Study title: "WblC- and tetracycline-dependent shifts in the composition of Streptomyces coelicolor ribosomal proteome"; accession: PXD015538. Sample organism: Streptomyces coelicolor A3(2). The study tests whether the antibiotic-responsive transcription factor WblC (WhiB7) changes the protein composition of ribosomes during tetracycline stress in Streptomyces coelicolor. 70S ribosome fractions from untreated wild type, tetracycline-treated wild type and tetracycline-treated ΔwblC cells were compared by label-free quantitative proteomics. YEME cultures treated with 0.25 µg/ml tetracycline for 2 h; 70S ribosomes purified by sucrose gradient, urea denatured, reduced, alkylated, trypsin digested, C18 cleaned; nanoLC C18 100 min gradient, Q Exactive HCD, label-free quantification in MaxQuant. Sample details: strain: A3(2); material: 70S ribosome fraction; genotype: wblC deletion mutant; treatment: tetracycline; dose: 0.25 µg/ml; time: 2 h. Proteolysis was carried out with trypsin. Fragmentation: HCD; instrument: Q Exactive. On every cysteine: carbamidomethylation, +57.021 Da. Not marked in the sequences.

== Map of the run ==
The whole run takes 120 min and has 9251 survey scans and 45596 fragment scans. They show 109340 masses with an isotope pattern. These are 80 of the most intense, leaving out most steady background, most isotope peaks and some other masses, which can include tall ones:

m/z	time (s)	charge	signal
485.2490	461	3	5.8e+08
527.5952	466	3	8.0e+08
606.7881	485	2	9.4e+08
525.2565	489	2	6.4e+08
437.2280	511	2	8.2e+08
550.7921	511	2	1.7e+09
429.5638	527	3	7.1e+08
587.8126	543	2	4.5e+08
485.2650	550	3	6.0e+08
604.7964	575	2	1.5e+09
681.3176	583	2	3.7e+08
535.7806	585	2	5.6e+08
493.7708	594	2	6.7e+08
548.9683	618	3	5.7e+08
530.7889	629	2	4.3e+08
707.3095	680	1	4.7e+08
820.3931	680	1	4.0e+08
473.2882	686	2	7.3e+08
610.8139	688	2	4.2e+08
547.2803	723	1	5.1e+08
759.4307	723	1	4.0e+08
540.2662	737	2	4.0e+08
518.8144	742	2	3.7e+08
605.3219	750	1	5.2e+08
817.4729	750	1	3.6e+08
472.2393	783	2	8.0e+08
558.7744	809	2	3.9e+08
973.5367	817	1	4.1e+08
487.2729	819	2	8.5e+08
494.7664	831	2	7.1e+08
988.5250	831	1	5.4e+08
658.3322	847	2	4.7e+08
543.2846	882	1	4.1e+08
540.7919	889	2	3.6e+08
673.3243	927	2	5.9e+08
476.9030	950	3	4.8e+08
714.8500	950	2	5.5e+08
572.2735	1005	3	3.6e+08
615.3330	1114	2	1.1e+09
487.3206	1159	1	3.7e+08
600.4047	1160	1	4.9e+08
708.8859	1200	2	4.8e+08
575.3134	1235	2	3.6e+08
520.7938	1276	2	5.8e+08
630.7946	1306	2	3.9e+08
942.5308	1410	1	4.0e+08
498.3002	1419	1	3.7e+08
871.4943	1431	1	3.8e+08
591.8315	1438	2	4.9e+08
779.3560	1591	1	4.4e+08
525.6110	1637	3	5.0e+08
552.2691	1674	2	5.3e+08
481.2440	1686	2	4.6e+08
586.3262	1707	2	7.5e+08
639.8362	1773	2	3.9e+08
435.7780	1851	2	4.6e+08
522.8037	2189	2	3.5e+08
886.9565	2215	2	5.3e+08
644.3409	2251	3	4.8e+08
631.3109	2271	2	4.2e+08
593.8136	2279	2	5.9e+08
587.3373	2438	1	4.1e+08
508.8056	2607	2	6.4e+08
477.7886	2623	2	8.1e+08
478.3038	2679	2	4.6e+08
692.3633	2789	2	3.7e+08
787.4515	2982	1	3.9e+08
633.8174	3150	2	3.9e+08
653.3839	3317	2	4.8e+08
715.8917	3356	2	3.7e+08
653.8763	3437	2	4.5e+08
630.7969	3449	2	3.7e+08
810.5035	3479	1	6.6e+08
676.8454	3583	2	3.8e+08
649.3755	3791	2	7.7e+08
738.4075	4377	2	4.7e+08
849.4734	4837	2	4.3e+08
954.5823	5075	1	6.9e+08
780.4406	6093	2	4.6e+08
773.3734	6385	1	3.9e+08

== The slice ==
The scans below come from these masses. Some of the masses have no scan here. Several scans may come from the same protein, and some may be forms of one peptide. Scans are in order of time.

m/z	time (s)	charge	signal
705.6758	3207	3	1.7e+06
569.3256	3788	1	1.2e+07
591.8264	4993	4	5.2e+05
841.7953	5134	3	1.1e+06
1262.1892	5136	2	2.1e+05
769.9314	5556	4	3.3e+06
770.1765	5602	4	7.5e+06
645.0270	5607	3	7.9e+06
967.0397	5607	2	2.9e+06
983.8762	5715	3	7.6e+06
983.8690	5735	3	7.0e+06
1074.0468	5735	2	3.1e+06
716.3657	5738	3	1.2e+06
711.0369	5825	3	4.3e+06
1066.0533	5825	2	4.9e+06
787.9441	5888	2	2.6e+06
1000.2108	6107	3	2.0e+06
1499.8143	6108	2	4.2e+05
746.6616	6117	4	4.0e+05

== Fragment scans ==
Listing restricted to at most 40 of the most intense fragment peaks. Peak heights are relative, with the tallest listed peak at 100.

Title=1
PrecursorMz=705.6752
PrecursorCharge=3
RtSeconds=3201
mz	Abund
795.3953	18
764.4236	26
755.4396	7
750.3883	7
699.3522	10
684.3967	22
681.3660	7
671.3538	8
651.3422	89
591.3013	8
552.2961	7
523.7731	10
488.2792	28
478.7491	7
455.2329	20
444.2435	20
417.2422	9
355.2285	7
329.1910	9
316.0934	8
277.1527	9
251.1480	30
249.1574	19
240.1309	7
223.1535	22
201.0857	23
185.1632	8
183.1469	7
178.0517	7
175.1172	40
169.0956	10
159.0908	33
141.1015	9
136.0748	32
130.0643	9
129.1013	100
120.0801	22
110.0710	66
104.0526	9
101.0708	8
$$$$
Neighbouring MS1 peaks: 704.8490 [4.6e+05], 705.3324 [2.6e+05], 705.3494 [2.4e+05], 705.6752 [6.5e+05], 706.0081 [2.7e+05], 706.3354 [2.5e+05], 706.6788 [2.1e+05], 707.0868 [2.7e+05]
Peak labels: 175.12 (y1+); 417.24 (y3+); 488.28 (y4+); 651.34 (y5+); 764.42 (y6+); 101.07 (immonium Q); 104.05 (immonium M); 136.07 (immonium Y)
Proposed sequence: MKVVCGGTSMGNQIYALER as its M+1 isotope - highly likely, 90%
From: ATP-dependent RNA helicase (SCO4096, Q9RKJ0)

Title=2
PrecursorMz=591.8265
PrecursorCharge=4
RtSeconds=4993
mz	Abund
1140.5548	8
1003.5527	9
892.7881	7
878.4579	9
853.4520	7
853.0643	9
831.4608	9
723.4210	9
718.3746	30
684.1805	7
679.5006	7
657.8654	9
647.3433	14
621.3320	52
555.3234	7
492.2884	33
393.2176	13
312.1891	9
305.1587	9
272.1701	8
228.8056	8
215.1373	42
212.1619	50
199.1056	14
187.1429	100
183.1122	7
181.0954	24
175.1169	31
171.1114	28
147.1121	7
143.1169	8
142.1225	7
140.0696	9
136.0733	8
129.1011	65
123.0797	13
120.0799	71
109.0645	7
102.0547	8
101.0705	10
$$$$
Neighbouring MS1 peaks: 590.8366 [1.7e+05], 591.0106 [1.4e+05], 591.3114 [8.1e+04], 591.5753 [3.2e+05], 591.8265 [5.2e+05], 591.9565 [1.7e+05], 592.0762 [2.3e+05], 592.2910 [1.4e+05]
Peak labels: 147.11 (y1+); 647.34 (y6+); 718.37 (y7+); 831.46 (y8+); 1003.55 (y10+); 657.87 (y13++); 129.10 (y1-H2O+); 102.05 (immonium E); 120.08 (immonium F)
Proposed sequence: TGSGKTLSFGLPTLATLAGGRTEK as its M+1 isotope - highly likely, 90%
From: ATP-dependent RNA helicase (SCO4096, Q9RKJ0)

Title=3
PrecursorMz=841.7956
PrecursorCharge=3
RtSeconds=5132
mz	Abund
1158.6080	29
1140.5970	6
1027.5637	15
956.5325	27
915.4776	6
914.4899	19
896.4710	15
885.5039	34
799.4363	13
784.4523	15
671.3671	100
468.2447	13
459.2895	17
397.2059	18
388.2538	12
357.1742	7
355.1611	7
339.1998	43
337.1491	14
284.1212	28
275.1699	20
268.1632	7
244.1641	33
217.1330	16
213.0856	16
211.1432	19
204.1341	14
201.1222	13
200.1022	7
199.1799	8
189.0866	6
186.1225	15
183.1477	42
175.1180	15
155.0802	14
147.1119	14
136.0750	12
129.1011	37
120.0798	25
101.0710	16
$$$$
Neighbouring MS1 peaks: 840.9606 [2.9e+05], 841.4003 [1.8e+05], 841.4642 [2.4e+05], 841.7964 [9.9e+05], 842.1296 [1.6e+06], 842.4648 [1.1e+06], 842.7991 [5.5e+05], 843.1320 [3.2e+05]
Peak labels: 147.11 (y1+); 204.13 (y2+); 275.17 (y3+); 388.25 (y4+); 459.29 (y5+); 671.37 (y7+); 784.45 (y8+); 885.50 (y9+); 956.53 (y10+); 1027.56 (y11+); 914.49 (b9+); 1158.61 (b11+); 129.10 (y1-H2O+); 186.12 (y2-H2O+); 896.47 (b9-H2O+); 1140.60 (b11-H2O+); 183.15 (int PI-CO); 200.10 (int AQ); 201.12 (int VT); 211.14 (int PI); 213.09 (int PD); 284.12 (int PDA); 339.20 (int PIQ); 397.21 (int IPDA); 468.24 (int PDALA); 101.07 (immonium Q); 120.08 (immonium F)
Proposed sequence: KLAQN[Deamidated]GVTTPFPIQAATIPDALAGK - highly likely, 90% or KLAQ[Deamidated]NGVTTPFPIQAATIPDALAGK - less likely, 5%
Localization is not certain.
From: ATP-dependent RNA helicase (SCO4096, Q9RKJ0)

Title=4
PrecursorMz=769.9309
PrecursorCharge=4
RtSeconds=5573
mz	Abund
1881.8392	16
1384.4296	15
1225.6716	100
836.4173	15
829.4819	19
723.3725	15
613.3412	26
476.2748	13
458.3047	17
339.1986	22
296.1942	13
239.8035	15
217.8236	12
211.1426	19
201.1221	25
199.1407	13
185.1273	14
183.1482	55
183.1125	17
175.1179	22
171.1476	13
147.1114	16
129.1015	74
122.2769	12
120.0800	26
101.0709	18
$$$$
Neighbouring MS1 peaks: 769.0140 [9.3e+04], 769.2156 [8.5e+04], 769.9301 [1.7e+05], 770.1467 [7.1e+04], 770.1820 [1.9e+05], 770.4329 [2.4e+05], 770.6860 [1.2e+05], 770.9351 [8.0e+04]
Peak labels: 175.12 (y1+); 458.30 (y4+); 829.48 (y8+); 1225.67 (y12+); 613.34 (y12++); 296.19 (b3-NH3+); 339.20 (int PIQ); 101.07 (immonium Q); 120.08 (immonium F)
Proposed sequence: KLAQNGVTTPFPIQAATIPDALAGKDILGR - about even, 60% or something else - about even, 40%
From: ATP-dependent RNA helicase (SCO4096, Q9RKJ0), if the peptide is right

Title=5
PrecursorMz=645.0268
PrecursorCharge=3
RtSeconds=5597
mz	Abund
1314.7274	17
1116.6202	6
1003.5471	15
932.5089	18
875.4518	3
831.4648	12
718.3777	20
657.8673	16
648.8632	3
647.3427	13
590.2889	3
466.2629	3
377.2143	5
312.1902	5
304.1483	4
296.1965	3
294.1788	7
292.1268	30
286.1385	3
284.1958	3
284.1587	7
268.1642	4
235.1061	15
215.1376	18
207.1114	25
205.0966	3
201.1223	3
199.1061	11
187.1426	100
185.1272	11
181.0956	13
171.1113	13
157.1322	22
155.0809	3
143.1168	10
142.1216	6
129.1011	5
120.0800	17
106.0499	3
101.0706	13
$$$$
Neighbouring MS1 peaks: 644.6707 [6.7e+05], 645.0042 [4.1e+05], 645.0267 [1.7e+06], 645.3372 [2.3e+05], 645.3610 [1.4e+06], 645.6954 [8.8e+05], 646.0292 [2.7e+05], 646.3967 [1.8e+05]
Peak labels: 647.34 (y6+); 718.38 (y7+); 831.46 (y8+); 932.51 (y9+); 1003.55 (y10+); 1116.62 (y11+); 1314.73 (y13+); 657.87 (y13++); 215.14 (b2+); 129.10 (y1-H2O+); 648.86 (y13-H2O++); 284.16 (b3-H2O+); 187.14 (a2+); 143.12 (int GL-CO); 157.13 (int LA-CO); 171.11 (int GL); 181.10 (int PT-H2O); 185.13 (int LA); 199.11 (int PT); 201.12 (int LS); 205.10 (int FG); 207.11 (int SF-CO); 235.11 (int SF); 268.16 (int GLP); 292.13 (int SFG); 294.18 (int LPT-H2O); 312.19 (int LPT); 120.08 (immonium F)
Proposed sequence: TLSFGLPTLATLAGGRTEK - highly likely, 90%
From: ATP-dependent RNA helicase (SCO4096, Q9RKJ0)

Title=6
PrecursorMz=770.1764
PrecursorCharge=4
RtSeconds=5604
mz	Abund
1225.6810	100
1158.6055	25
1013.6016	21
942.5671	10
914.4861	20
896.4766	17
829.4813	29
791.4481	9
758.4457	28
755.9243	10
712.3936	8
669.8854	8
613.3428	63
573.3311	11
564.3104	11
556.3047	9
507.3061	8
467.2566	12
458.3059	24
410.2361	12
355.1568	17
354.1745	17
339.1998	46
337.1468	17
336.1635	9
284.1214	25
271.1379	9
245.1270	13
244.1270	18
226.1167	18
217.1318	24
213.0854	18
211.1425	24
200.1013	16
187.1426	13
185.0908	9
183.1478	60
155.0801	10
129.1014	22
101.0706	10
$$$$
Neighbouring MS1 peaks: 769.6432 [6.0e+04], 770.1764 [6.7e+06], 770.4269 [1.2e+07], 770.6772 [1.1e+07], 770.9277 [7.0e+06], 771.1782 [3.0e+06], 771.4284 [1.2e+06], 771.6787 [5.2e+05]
Compared with scan 3, the neutral mass is about 554.31 Da heavier. Recurring here: that scan's b9+ and b11+. Moved by the same mass: that scan's y2+ to 758.45 (y7+ here), y3+ to 829.48 (y8+ here), y4+ to 942.57 (y9+ here), y5+ to 1013.60 (y10+ here), y7+ to 1225.68 (y12+ here).
Peak labels: 458.31 (y4+); 573.33 (y5+); 758.45 (y7+); 829.48 (y8+); 942.57 (y9+); 1013.60 (y10+); 507.31 (y10++); 1225.68 (y12+); 613.34 (y12++); 669.89 (y13++); 755.92 (y15++); 791.45 (y16++); 556.30 (b5+); 712.39 (b7+); 914.49 (b9+); 1158.61 (b11+); 896.48 (b9-H2O+); 183.15 (int PI-CO); 185.09 (int PD-CO); 200.10 (int AQ); 211.14 (int PI); 213.09 (int PD); 217.13 (int PF-CO); 244.13 (int KD); 245.13 (int PF); 271.14 (int QAA); 284.12 (int PDA); 339.20 (int PIQ); 410.24 (int PIQA); 101.07 (immonium Q)
Proposed sequence: KLAQN[Deamidated]GVTTPFPIQAATIPDALAGKDILGR - more likely than not, 80% or KLAQ[Deamidated]NGVTTPFPIQAATIPDALAGKDILGR - less likely, 5% or something else - less likely, 15%
Localization is not certain.
From: ATP-dependent RNA helicase (SCO4096, Q9RKJ0)

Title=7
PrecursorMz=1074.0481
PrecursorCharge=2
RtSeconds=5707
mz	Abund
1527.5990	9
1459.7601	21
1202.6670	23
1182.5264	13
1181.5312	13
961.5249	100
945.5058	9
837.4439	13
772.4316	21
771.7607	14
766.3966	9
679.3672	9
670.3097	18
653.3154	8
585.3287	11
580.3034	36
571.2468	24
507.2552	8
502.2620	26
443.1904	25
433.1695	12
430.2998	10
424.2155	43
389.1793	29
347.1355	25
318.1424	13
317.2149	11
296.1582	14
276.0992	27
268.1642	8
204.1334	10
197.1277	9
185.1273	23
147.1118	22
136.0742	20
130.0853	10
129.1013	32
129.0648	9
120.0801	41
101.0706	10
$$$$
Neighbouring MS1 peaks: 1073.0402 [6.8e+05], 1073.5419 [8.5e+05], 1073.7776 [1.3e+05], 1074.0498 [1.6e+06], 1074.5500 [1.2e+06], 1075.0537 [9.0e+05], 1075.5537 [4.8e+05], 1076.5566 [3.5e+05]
Peak labels: 147.11 (y1+); 317.21 (y3+); 430.30 (y4+); 961.52 (y9+); 1202.67 (y11+); 1459.76 (y14+); 129.10 (y1-H2O+); 130.09 (y1-NH3+); 296.16 (b3-H2O+); 443.19 (b4-H2O+); 571.25 (b5-H2O+); 670.31 (b6-H2O+); 318.14 (int PYG); 347.14 (int AM[Oxidation]Q); 389.18 (int QPY); 433.17 (int PYGD); 502.26 (int LQPY); 101.07 (immonium Q); 136.07 (immonium Y)
Proposed sequence: ELAM[Oxidation]QVADALQPYGDVLGLK - highly likely, 90%
From: ATP-dependent RNA helicase (SCO4096, Q9RKJ0)

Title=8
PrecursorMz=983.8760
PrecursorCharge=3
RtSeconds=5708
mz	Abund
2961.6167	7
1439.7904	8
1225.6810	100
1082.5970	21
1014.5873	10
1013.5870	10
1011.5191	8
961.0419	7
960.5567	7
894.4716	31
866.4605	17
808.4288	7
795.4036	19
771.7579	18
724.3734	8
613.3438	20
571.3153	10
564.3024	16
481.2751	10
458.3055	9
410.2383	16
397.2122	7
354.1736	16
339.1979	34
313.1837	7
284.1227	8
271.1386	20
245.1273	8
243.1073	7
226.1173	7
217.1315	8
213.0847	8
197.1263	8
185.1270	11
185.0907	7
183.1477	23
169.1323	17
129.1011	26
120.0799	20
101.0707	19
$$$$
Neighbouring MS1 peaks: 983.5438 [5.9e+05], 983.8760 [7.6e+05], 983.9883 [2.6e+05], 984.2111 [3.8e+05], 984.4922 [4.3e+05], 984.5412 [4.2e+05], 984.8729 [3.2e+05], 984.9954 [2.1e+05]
Peak labels: 458.31 (y4+); 1225.68 (y12+); 613.34 (y12++); 1082.60 (y21++); 185.13 (b2+); 313.18 (b3+); 1011.52 (b10-H2O+); 271.14 (int NGV); 284.12 (int PDA); 339.20 (int PIQ); 410.24 (int PIQA); 481.28 (int PIQAA); 101.07 (immonium Q); 120.08 (immonium F)
Proposed sequence: LAQNGVTTPFPIQAATIPDALAGKDILGR as its M+1 isotope - about even, 60% or something else - about even, 40%
From: ATP-dependent RNA helicase (SCO4096, Q9RKJ0), if the peptide is right

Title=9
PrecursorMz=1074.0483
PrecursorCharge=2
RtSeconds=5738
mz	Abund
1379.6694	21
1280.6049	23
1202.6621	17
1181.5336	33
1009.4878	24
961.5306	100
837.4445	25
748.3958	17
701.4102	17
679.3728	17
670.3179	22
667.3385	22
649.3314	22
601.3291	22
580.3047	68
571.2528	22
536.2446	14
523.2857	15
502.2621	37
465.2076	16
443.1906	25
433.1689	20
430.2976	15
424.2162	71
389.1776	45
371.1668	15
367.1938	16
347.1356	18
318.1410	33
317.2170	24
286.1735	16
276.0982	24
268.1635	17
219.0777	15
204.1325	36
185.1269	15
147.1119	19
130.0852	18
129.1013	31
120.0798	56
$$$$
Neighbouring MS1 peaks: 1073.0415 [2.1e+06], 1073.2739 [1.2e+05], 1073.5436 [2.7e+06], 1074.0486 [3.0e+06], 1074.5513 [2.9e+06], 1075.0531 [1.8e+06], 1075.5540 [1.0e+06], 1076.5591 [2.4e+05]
Same precursor as scan 7. Shared peaks include scan 7's y1+, y3+, y4+, y9+ and y11+.
Peak labels: 147.11 (y1+); 317.22 (y3+); 430.30 (y4+); 701.41 (y7+); 961.53 (y9+); 1202.66 (y11+); 129.10 (y1-H2O+); 130.09 (y1-NH3+); 443.19 (b4-H2O+); 571.25 (b5-H2O+); 670.32 (b6-H2O+); 286.17 (a3+); 318.14 (int PYG); 347.14 (int AM[Oxidation]Q); 389.18 (int QPY); 433.17 (int PYGD); 502.26 (int LQPY)
Proposed sequence: ELAM[Oxidation]QVADALQPYGDVLGLK - highly likely, 90%
From: ATP-dependent RNA helicase (SCO4096, Q9RKJ0)
Probable co-eluting peptide: FSFTALVVVGDGDGTVGVGYGK, 2+, precursor 1073.04. Ions: 204.13 (y2+); 367.19 (y3+); 424.22 (y4+); 523.29 (y5+); 580.30 (y6+); 667.34 (b6+); 679.37 (y7+); 837.44 (y9+); 1009.49 (y11+); 1181.53 (y13+); 1280.60 (y14+); 1379.67 (y15+)

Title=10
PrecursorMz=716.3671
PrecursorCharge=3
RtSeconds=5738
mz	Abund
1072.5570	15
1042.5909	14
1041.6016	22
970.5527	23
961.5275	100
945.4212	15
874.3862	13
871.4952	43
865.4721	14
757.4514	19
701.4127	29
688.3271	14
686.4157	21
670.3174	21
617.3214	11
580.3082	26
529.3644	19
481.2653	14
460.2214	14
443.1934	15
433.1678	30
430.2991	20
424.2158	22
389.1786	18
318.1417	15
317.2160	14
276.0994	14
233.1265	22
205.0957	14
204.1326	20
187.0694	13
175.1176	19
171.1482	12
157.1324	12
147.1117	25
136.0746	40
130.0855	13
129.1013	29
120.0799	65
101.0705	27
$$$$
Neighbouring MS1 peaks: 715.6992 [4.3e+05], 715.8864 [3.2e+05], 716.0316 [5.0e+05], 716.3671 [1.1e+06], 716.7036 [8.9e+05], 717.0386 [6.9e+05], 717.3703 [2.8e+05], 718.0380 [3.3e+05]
The same neutral mass as scan 7, in a different charge state. The peaks in common include that scan's y1+, y3+, y4+ and y9+.
Peak labels: 147.11 (y1+); 317.22 (y3+); 430.30 (y4+); 529.36 (y5+); 701.41 (y7+); 961.53 (y9+); 481.27 (y9++); 688.33 (b6+); 874.39 (b8+); 945.42 (b9+); 129.10 (y1-H2O+); 130.09 (y1-NH3+); 1072.56 (y10-NH3+); 443.19 (b4-H2O+); 670.32 (b6-H2O+); 187.07 (int AD); 276.10 (int M[Oxidation]Q); 318.14 (int PYG); 389.18 (int QPY); 433.17 (int PYGD); 460.22 (int LAM[Oxidation]Q); 101.07 (immonium Q); 136.07 (immonium Y)
Proposed sequence: ELAM[Oxidation]QVADALQPYGDVLGLK - highly likely, 90%
From: ATP-dependent RNA helicase (SCO4096, Q9RKJ0)

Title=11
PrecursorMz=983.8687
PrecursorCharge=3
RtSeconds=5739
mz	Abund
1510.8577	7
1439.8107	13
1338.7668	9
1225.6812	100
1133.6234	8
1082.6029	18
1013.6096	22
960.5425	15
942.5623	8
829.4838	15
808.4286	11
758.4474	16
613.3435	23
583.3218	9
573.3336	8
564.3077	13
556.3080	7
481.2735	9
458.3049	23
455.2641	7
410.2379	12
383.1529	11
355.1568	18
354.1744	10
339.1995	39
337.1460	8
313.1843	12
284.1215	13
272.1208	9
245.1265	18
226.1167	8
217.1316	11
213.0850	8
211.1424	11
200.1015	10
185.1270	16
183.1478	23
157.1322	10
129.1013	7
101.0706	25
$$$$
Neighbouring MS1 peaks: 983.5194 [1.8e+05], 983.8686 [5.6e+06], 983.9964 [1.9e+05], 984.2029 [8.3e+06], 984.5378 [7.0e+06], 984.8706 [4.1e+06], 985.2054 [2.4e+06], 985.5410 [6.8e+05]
Peak labels: 458.30 (y4+); 573.33 (y5+); 758.45 (y7+); 829.48 (y8+); 942.56 (y9+); 1013.61 (y10+); 1225.68 (y12+); 613.34 (y12++); 1338.77 (y13+); 1439.81 (y14+); 1510.86 (y15+); 960.54 (y19++); 1082.60 (y21++); 185.13 (b2+); 313.18 (b3+); 556.31 (y5-NH3+); 157.13 (a2+); 183.15 (int PI-CO); 200.10 (int AQ); 211.14 (int PI); 213.09 (int PD); 217.13 (int PF-CO); 245.13 (int PF); 272.12 (int N[Deamidated]GV); 284.12 (int PDA); 339.20 (int PIQ); 410.24 (int PIQA); 455.26 (int PFPI); 481.27 (int PIQAA); 583.32 (int PFPIQ); 101.07 (immonium Q)
Proposed sequence: LAQN[Deamidated]GVTTPFPIQAATIPDALAGKDILGR - about even, 40% or LAQNGVTTPFPIQAATIPDALAGKDILGR as its M+1 isotope - less likely, 10% or something else - about even, 50%
Deamidation and a 13C precursor both add about 1 Da.
From: ATP-dependent RNA helicase (SCO4096, Q9RKJ0), if the peptide is right

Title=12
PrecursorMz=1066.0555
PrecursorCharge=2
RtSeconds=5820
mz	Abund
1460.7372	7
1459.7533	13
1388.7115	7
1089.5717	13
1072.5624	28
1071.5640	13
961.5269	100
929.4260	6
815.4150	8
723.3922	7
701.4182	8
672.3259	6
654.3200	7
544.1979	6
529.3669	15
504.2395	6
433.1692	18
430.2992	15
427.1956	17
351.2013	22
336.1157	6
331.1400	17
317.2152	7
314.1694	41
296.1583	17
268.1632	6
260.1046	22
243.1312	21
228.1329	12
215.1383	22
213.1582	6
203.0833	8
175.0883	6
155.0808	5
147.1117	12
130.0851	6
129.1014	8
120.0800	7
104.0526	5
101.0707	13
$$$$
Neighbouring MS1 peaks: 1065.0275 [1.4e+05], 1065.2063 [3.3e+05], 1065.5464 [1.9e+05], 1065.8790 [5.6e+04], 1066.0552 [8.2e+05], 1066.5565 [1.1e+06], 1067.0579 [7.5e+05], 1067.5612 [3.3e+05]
Against scan 10, this peptide measures about 15.98 Da lighter. Recurring here: scan 10's y1+, y3+, y4+, y5+, y7+ and y9+. Moved by the same mass: that scan's b9+ to 929.43.
Peak labels: 147.11 (y1+); 317.22 (y3+); 430.30 (y4+); 529.37 (y5+); 701.42 (y7+); 961.53 (y9+); 1089.57 (y10+); 1388.71 (y13+); 1459.75 (y14+); 243.13 (b2+); 314.17 (b3+); 672.33 (b6+); 929.43 (b9+); 129.10 (y1-H2O+); 130.09 (y1-NH3+); 1071.56 (y10-H2O+); 1072.56 (y10-NH3+); 296.16 (b3-H2O+); 427.20 (b4-H2O+); 654.32 (b6-H2O+); 215.14 (a2+); 175.09 (int AM-CO); 203.08 (int AM); 213.16 (int VL); 228.13 (int QV); 260.10 (int MQ); 331.14 (int AMQ); 336.12 (int YGD); 433.17 (int PYGD); 101.07 (immonium Q); 104.05 (immonium M)
Proposed sequence: ELAMQVADALQPYGDVLGLK - almost certain, 99%
From: ATP-dependent RNA helicase (SCO4096, Q9RKJ0)

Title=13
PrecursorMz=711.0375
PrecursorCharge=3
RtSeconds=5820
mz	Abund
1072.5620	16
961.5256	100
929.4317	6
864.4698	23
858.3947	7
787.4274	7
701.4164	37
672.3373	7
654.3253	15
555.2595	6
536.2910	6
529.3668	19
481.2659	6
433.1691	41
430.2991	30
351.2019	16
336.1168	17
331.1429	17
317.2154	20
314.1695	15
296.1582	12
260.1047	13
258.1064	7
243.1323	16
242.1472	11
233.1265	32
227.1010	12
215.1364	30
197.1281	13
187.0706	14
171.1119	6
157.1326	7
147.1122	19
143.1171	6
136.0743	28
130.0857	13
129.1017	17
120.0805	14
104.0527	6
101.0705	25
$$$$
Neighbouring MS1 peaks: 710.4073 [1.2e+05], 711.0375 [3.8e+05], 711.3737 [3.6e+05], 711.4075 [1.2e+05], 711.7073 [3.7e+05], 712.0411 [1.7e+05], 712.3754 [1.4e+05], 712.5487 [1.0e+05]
The same neutral mass as scan 12, at another charge and at about the same time. Recurring here: that scan's b6+, b9+, y1+, y3+, y4+, y5+, y7+ and y9+.
Peak labels: 147.11 (y1+); 317.22 (y3+); 430.30 (y4+); 529.37 (y5+); 701.42 (y7+); 864.47 (y8+); 961.53 (y9+); 481.27 (y9++); 243.13 (b2+); 314.17 (b3+); 672.34 (b6+); 858.39 (b8+); 929.43 (b9+); 129.10 (y1-H2O+); 130.09 (y1-NH3+); 1072.56 (y10-NH3+); 536.29 (y10-H2O++); 296.16 (b3-H2O+); 555.26 (b5-H2O+); 654.33 (b6-H2O+); 215.14 (a2+); 143.12 (int VA-CO); 171.11 (int VA); 187.07 (int AD); 242.15 (int LQ); 258.11 (int ADA); 260.10 (int MQ); 331.14 (int AMQ); 336.12 (int YGD); 433.17 (int PYGD); 101.07 (immonium Q); 104.05 (immonium M); 136.07 (immonium Y)
Proposed sequence: ELAMQVADALQPYGDVLGLK - almost certain, 99%
From: ATP-dependent RNA helicase (SCO4096, Q9RKJ0)

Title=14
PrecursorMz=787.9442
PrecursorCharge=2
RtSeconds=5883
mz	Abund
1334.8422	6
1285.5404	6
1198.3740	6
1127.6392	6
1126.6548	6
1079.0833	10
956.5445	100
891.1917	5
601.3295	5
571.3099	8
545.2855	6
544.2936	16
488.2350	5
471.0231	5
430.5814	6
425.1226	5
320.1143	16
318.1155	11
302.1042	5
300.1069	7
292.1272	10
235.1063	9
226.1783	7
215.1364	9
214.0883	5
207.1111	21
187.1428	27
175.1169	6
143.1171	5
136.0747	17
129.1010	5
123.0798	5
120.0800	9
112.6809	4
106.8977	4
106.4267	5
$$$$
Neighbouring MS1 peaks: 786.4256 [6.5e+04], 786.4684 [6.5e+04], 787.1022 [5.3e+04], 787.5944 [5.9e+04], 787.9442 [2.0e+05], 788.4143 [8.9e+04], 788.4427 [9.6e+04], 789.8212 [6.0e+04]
Peak labels: 175.12 (y1+); 956.54 (y10+); 1126.65 (y12+); 215.14 (b2+); 601.33 (b6-H2O+); 187.14 (a2+); 207.11 (int SF-CO); 235.11 (int SF); 292.13 (int SFG); 120.08 (immonium F)
Proposed sequence: TLSFGLPTLATLAGGR - highly likely, 90%
From: ATP-dependent RNA helicase (SCO4096, Q9RKJ0)

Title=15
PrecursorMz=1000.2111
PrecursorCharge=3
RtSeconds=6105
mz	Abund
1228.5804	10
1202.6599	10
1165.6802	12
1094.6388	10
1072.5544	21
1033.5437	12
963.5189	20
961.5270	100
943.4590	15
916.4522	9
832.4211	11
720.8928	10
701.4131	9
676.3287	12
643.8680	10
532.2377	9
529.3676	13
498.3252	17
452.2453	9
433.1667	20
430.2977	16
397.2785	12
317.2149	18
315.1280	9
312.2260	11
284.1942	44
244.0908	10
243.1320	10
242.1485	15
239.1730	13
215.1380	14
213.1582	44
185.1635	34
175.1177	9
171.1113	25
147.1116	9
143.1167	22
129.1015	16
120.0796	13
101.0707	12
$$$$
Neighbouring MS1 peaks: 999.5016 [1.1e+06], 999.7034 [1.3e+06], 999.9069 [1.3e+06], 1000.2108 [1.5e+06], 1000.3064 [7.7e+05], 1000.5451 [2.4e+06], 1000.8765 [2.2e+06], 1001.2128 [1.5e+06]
Against scan 9, this peptide measures about 851.53 Da heavier. The peaks in common include that scan's y1+, y3+, y4+, y7+, y9+ and y11+.
Peak labels: 147.11 (y1+); 317.21 (y3+); 430.30 (y4+); 529.37 (y5+); 701.41 (y7+); 961.53 (y9+); 1202.66 (y11+); 171.11 (b2+); 284.19 (b3+); 397.28 (b4+); 498.33 (b5+); 1094.64 (b10+); 1165.68 (b11+); 720.89 (b13++); 129.10 (y1-H2O+); 1072.55 (y10-NH3+); 143.12 (a2+); 185.16 (int VI-CO); 213.16 (int VI); 215.14 (int LT); 242.15 (int LQ); 243.13 (int EL); 433.17 (int PYGD); 532.24 (int PYGDV); 101.07 (immonium Q)
Proposed sequence: AVILTPTRELAM[Oxidation]QVADALQPYGDVLGLK - almost certain, 99%
From: ATP-dependent RNA helicase (SCO4096, Q9RKJ0)

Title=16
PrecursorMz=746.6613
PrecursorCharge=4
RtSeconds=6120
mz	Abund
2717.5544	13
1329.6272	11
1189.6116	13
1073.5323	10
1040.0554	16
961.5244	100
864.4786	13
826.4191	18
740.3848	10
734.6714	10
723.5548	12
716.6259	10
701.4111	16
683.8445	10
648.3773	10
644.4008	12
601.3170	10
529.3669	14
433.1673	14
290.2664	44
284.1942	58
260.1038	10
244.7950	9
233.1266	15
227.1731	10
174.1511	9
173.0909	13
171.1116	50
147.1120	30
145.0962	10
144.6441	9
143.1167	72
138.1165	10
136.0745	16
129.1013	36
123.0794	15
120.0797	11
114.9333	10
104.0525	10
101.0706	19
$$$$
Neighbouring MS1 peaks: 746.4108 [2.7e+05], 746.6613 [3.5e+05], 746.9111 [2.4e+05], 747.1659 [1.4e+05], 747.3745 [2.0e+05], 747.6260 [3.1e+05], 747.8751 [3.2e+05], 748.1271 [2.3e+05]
Peak labels: 147.11 (y1+); 529.37 (y5+); 644.40 (y6+); 701.41 (y7+); 864.48 (y8+); 961.52 (y9+); 171.11 (b2+); 284.19 (b3+); 129.10 (y1-H2O+); 143.12 (a2+); 227.17 (int IL); 260.10 (int MQ); 433.17 (int PYGD); 101.07 (immonium Q); 104.05 (immonium M); 136.07 (immonium Y)
Proposed sequence: AVILTPTRELAMQVADALQPYGDVLGLK as its M+1 isotope - highly likely, 90%
From: ATP-dependent RNA helicase (SCO4096, Q9RKJ0)

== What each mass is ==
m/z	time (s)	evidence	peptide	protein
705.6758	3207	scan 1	MKVVCGGTSMGNQIYALER as its M+1 isotope	ATP-dependent RNA helicase (Q9RKJ0)
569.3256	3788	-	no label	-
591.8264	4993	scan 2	TGSGKTLSFGLPTLATLAGGRTEK as its M+1 isotope	ATP-dependent RNA helicase (Q9RKJ0)
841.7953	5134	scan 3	KLAQN[Deamidated]GVTTPFPIQAATIPDALAGK (site uncertain)	ATP-dependent RNA helicase (Q9RKJ0)
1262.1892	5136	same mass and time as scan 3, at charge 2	KLAQN[Deamidated]GVTTPFPIQAATIPDALAGK (site uncertain)	ATP-dependent RNA helicase (Q9RKJ0)
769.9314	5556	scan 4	KLAQNGVTTPFPIQAATIPDALAGKDILGR (uncertain)	ATP-dependent RNA helicase (Q9RKJ0), if the peptide is right
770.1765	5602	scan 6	KLAQN[Deamidated]GVTTPFPIQAATIPDALAGKDILGR (site uncertain)	ATP-dependent RNA helicase (Q9RKJ0)
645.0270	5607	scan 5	TLSFGLPTLATLAGGRTEK	ATP-dependent RNA helicase (Q9RKJ0)
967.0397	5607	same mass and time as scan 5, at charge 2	TLSFGLPTLATLAGGRTEK	ATP-dependent RNA helicase (Q9RKJ0)
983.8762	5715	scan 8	LAQNGVTTPFPIQAATIPDALAGKDILGR as its M+1 isotope (uncertain)	ATP-dependent RNA helicase (Q9RKJ0), if the peptide is right
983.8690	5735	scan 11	LAQN[Deamidated]GVTTPFPIQAATIPDALAGKDILGR (only a guess)	ATP-dependent RNA helicase (Q9RKJ0), if the peptide is right
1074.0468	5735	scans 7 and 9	ELAM[Oxidation]QVADALQPYGDVLGLK	ATP-dependent RNA helicase (Q9RKJ0)
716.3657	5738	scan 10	ELAM[Oxidation]QVADALQPYGDVLGLK	ATP-dependent RNA helicase (Q9RKJ0)
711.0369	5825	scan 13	ELAMQVADALQPYGDVLGLK	ATP-dependent RNA helicase (Q9RKJ0)
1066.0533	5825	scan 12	ELAMQVADALQPYGDVLGLK	ATP-dependent RNA helicase (Q9RKJ0)
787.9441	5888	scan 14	TLSFGLPTLATLAGGR	ATP-dependent RNA helicase (Q9RKJ0)
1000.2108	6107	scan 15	AVILTPTRELAM[Oxidation]QVADALQPYGDVLGLK	ATP-dependent RNA helicase (Q9RKJ0)
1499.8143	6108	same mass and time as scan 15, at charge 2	AVILTPTRELAM[Oxidation]QVADALQPYGDVLGLK	ATP-dependent RNA helicase (Q9RKJ0)
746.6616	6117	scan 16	AVILTPTRELAMQVADALQPYGDVLGLK as its M+1 isotope	ATP-dependent RNA helicase (Q9RKJ0)

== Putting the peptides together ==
- Scans 1, 2, 3, 5, 6, 7, 9, 10, 12, 13, 14, 15 and 16: 8 peptides of ATP-dependent RNA helicase (SCO4096, Q9RKJ0). These scans cover residues 75-104, 107-130 and 135-181 of its 740 residues. Scans 4, 8 and 11 may belong here too.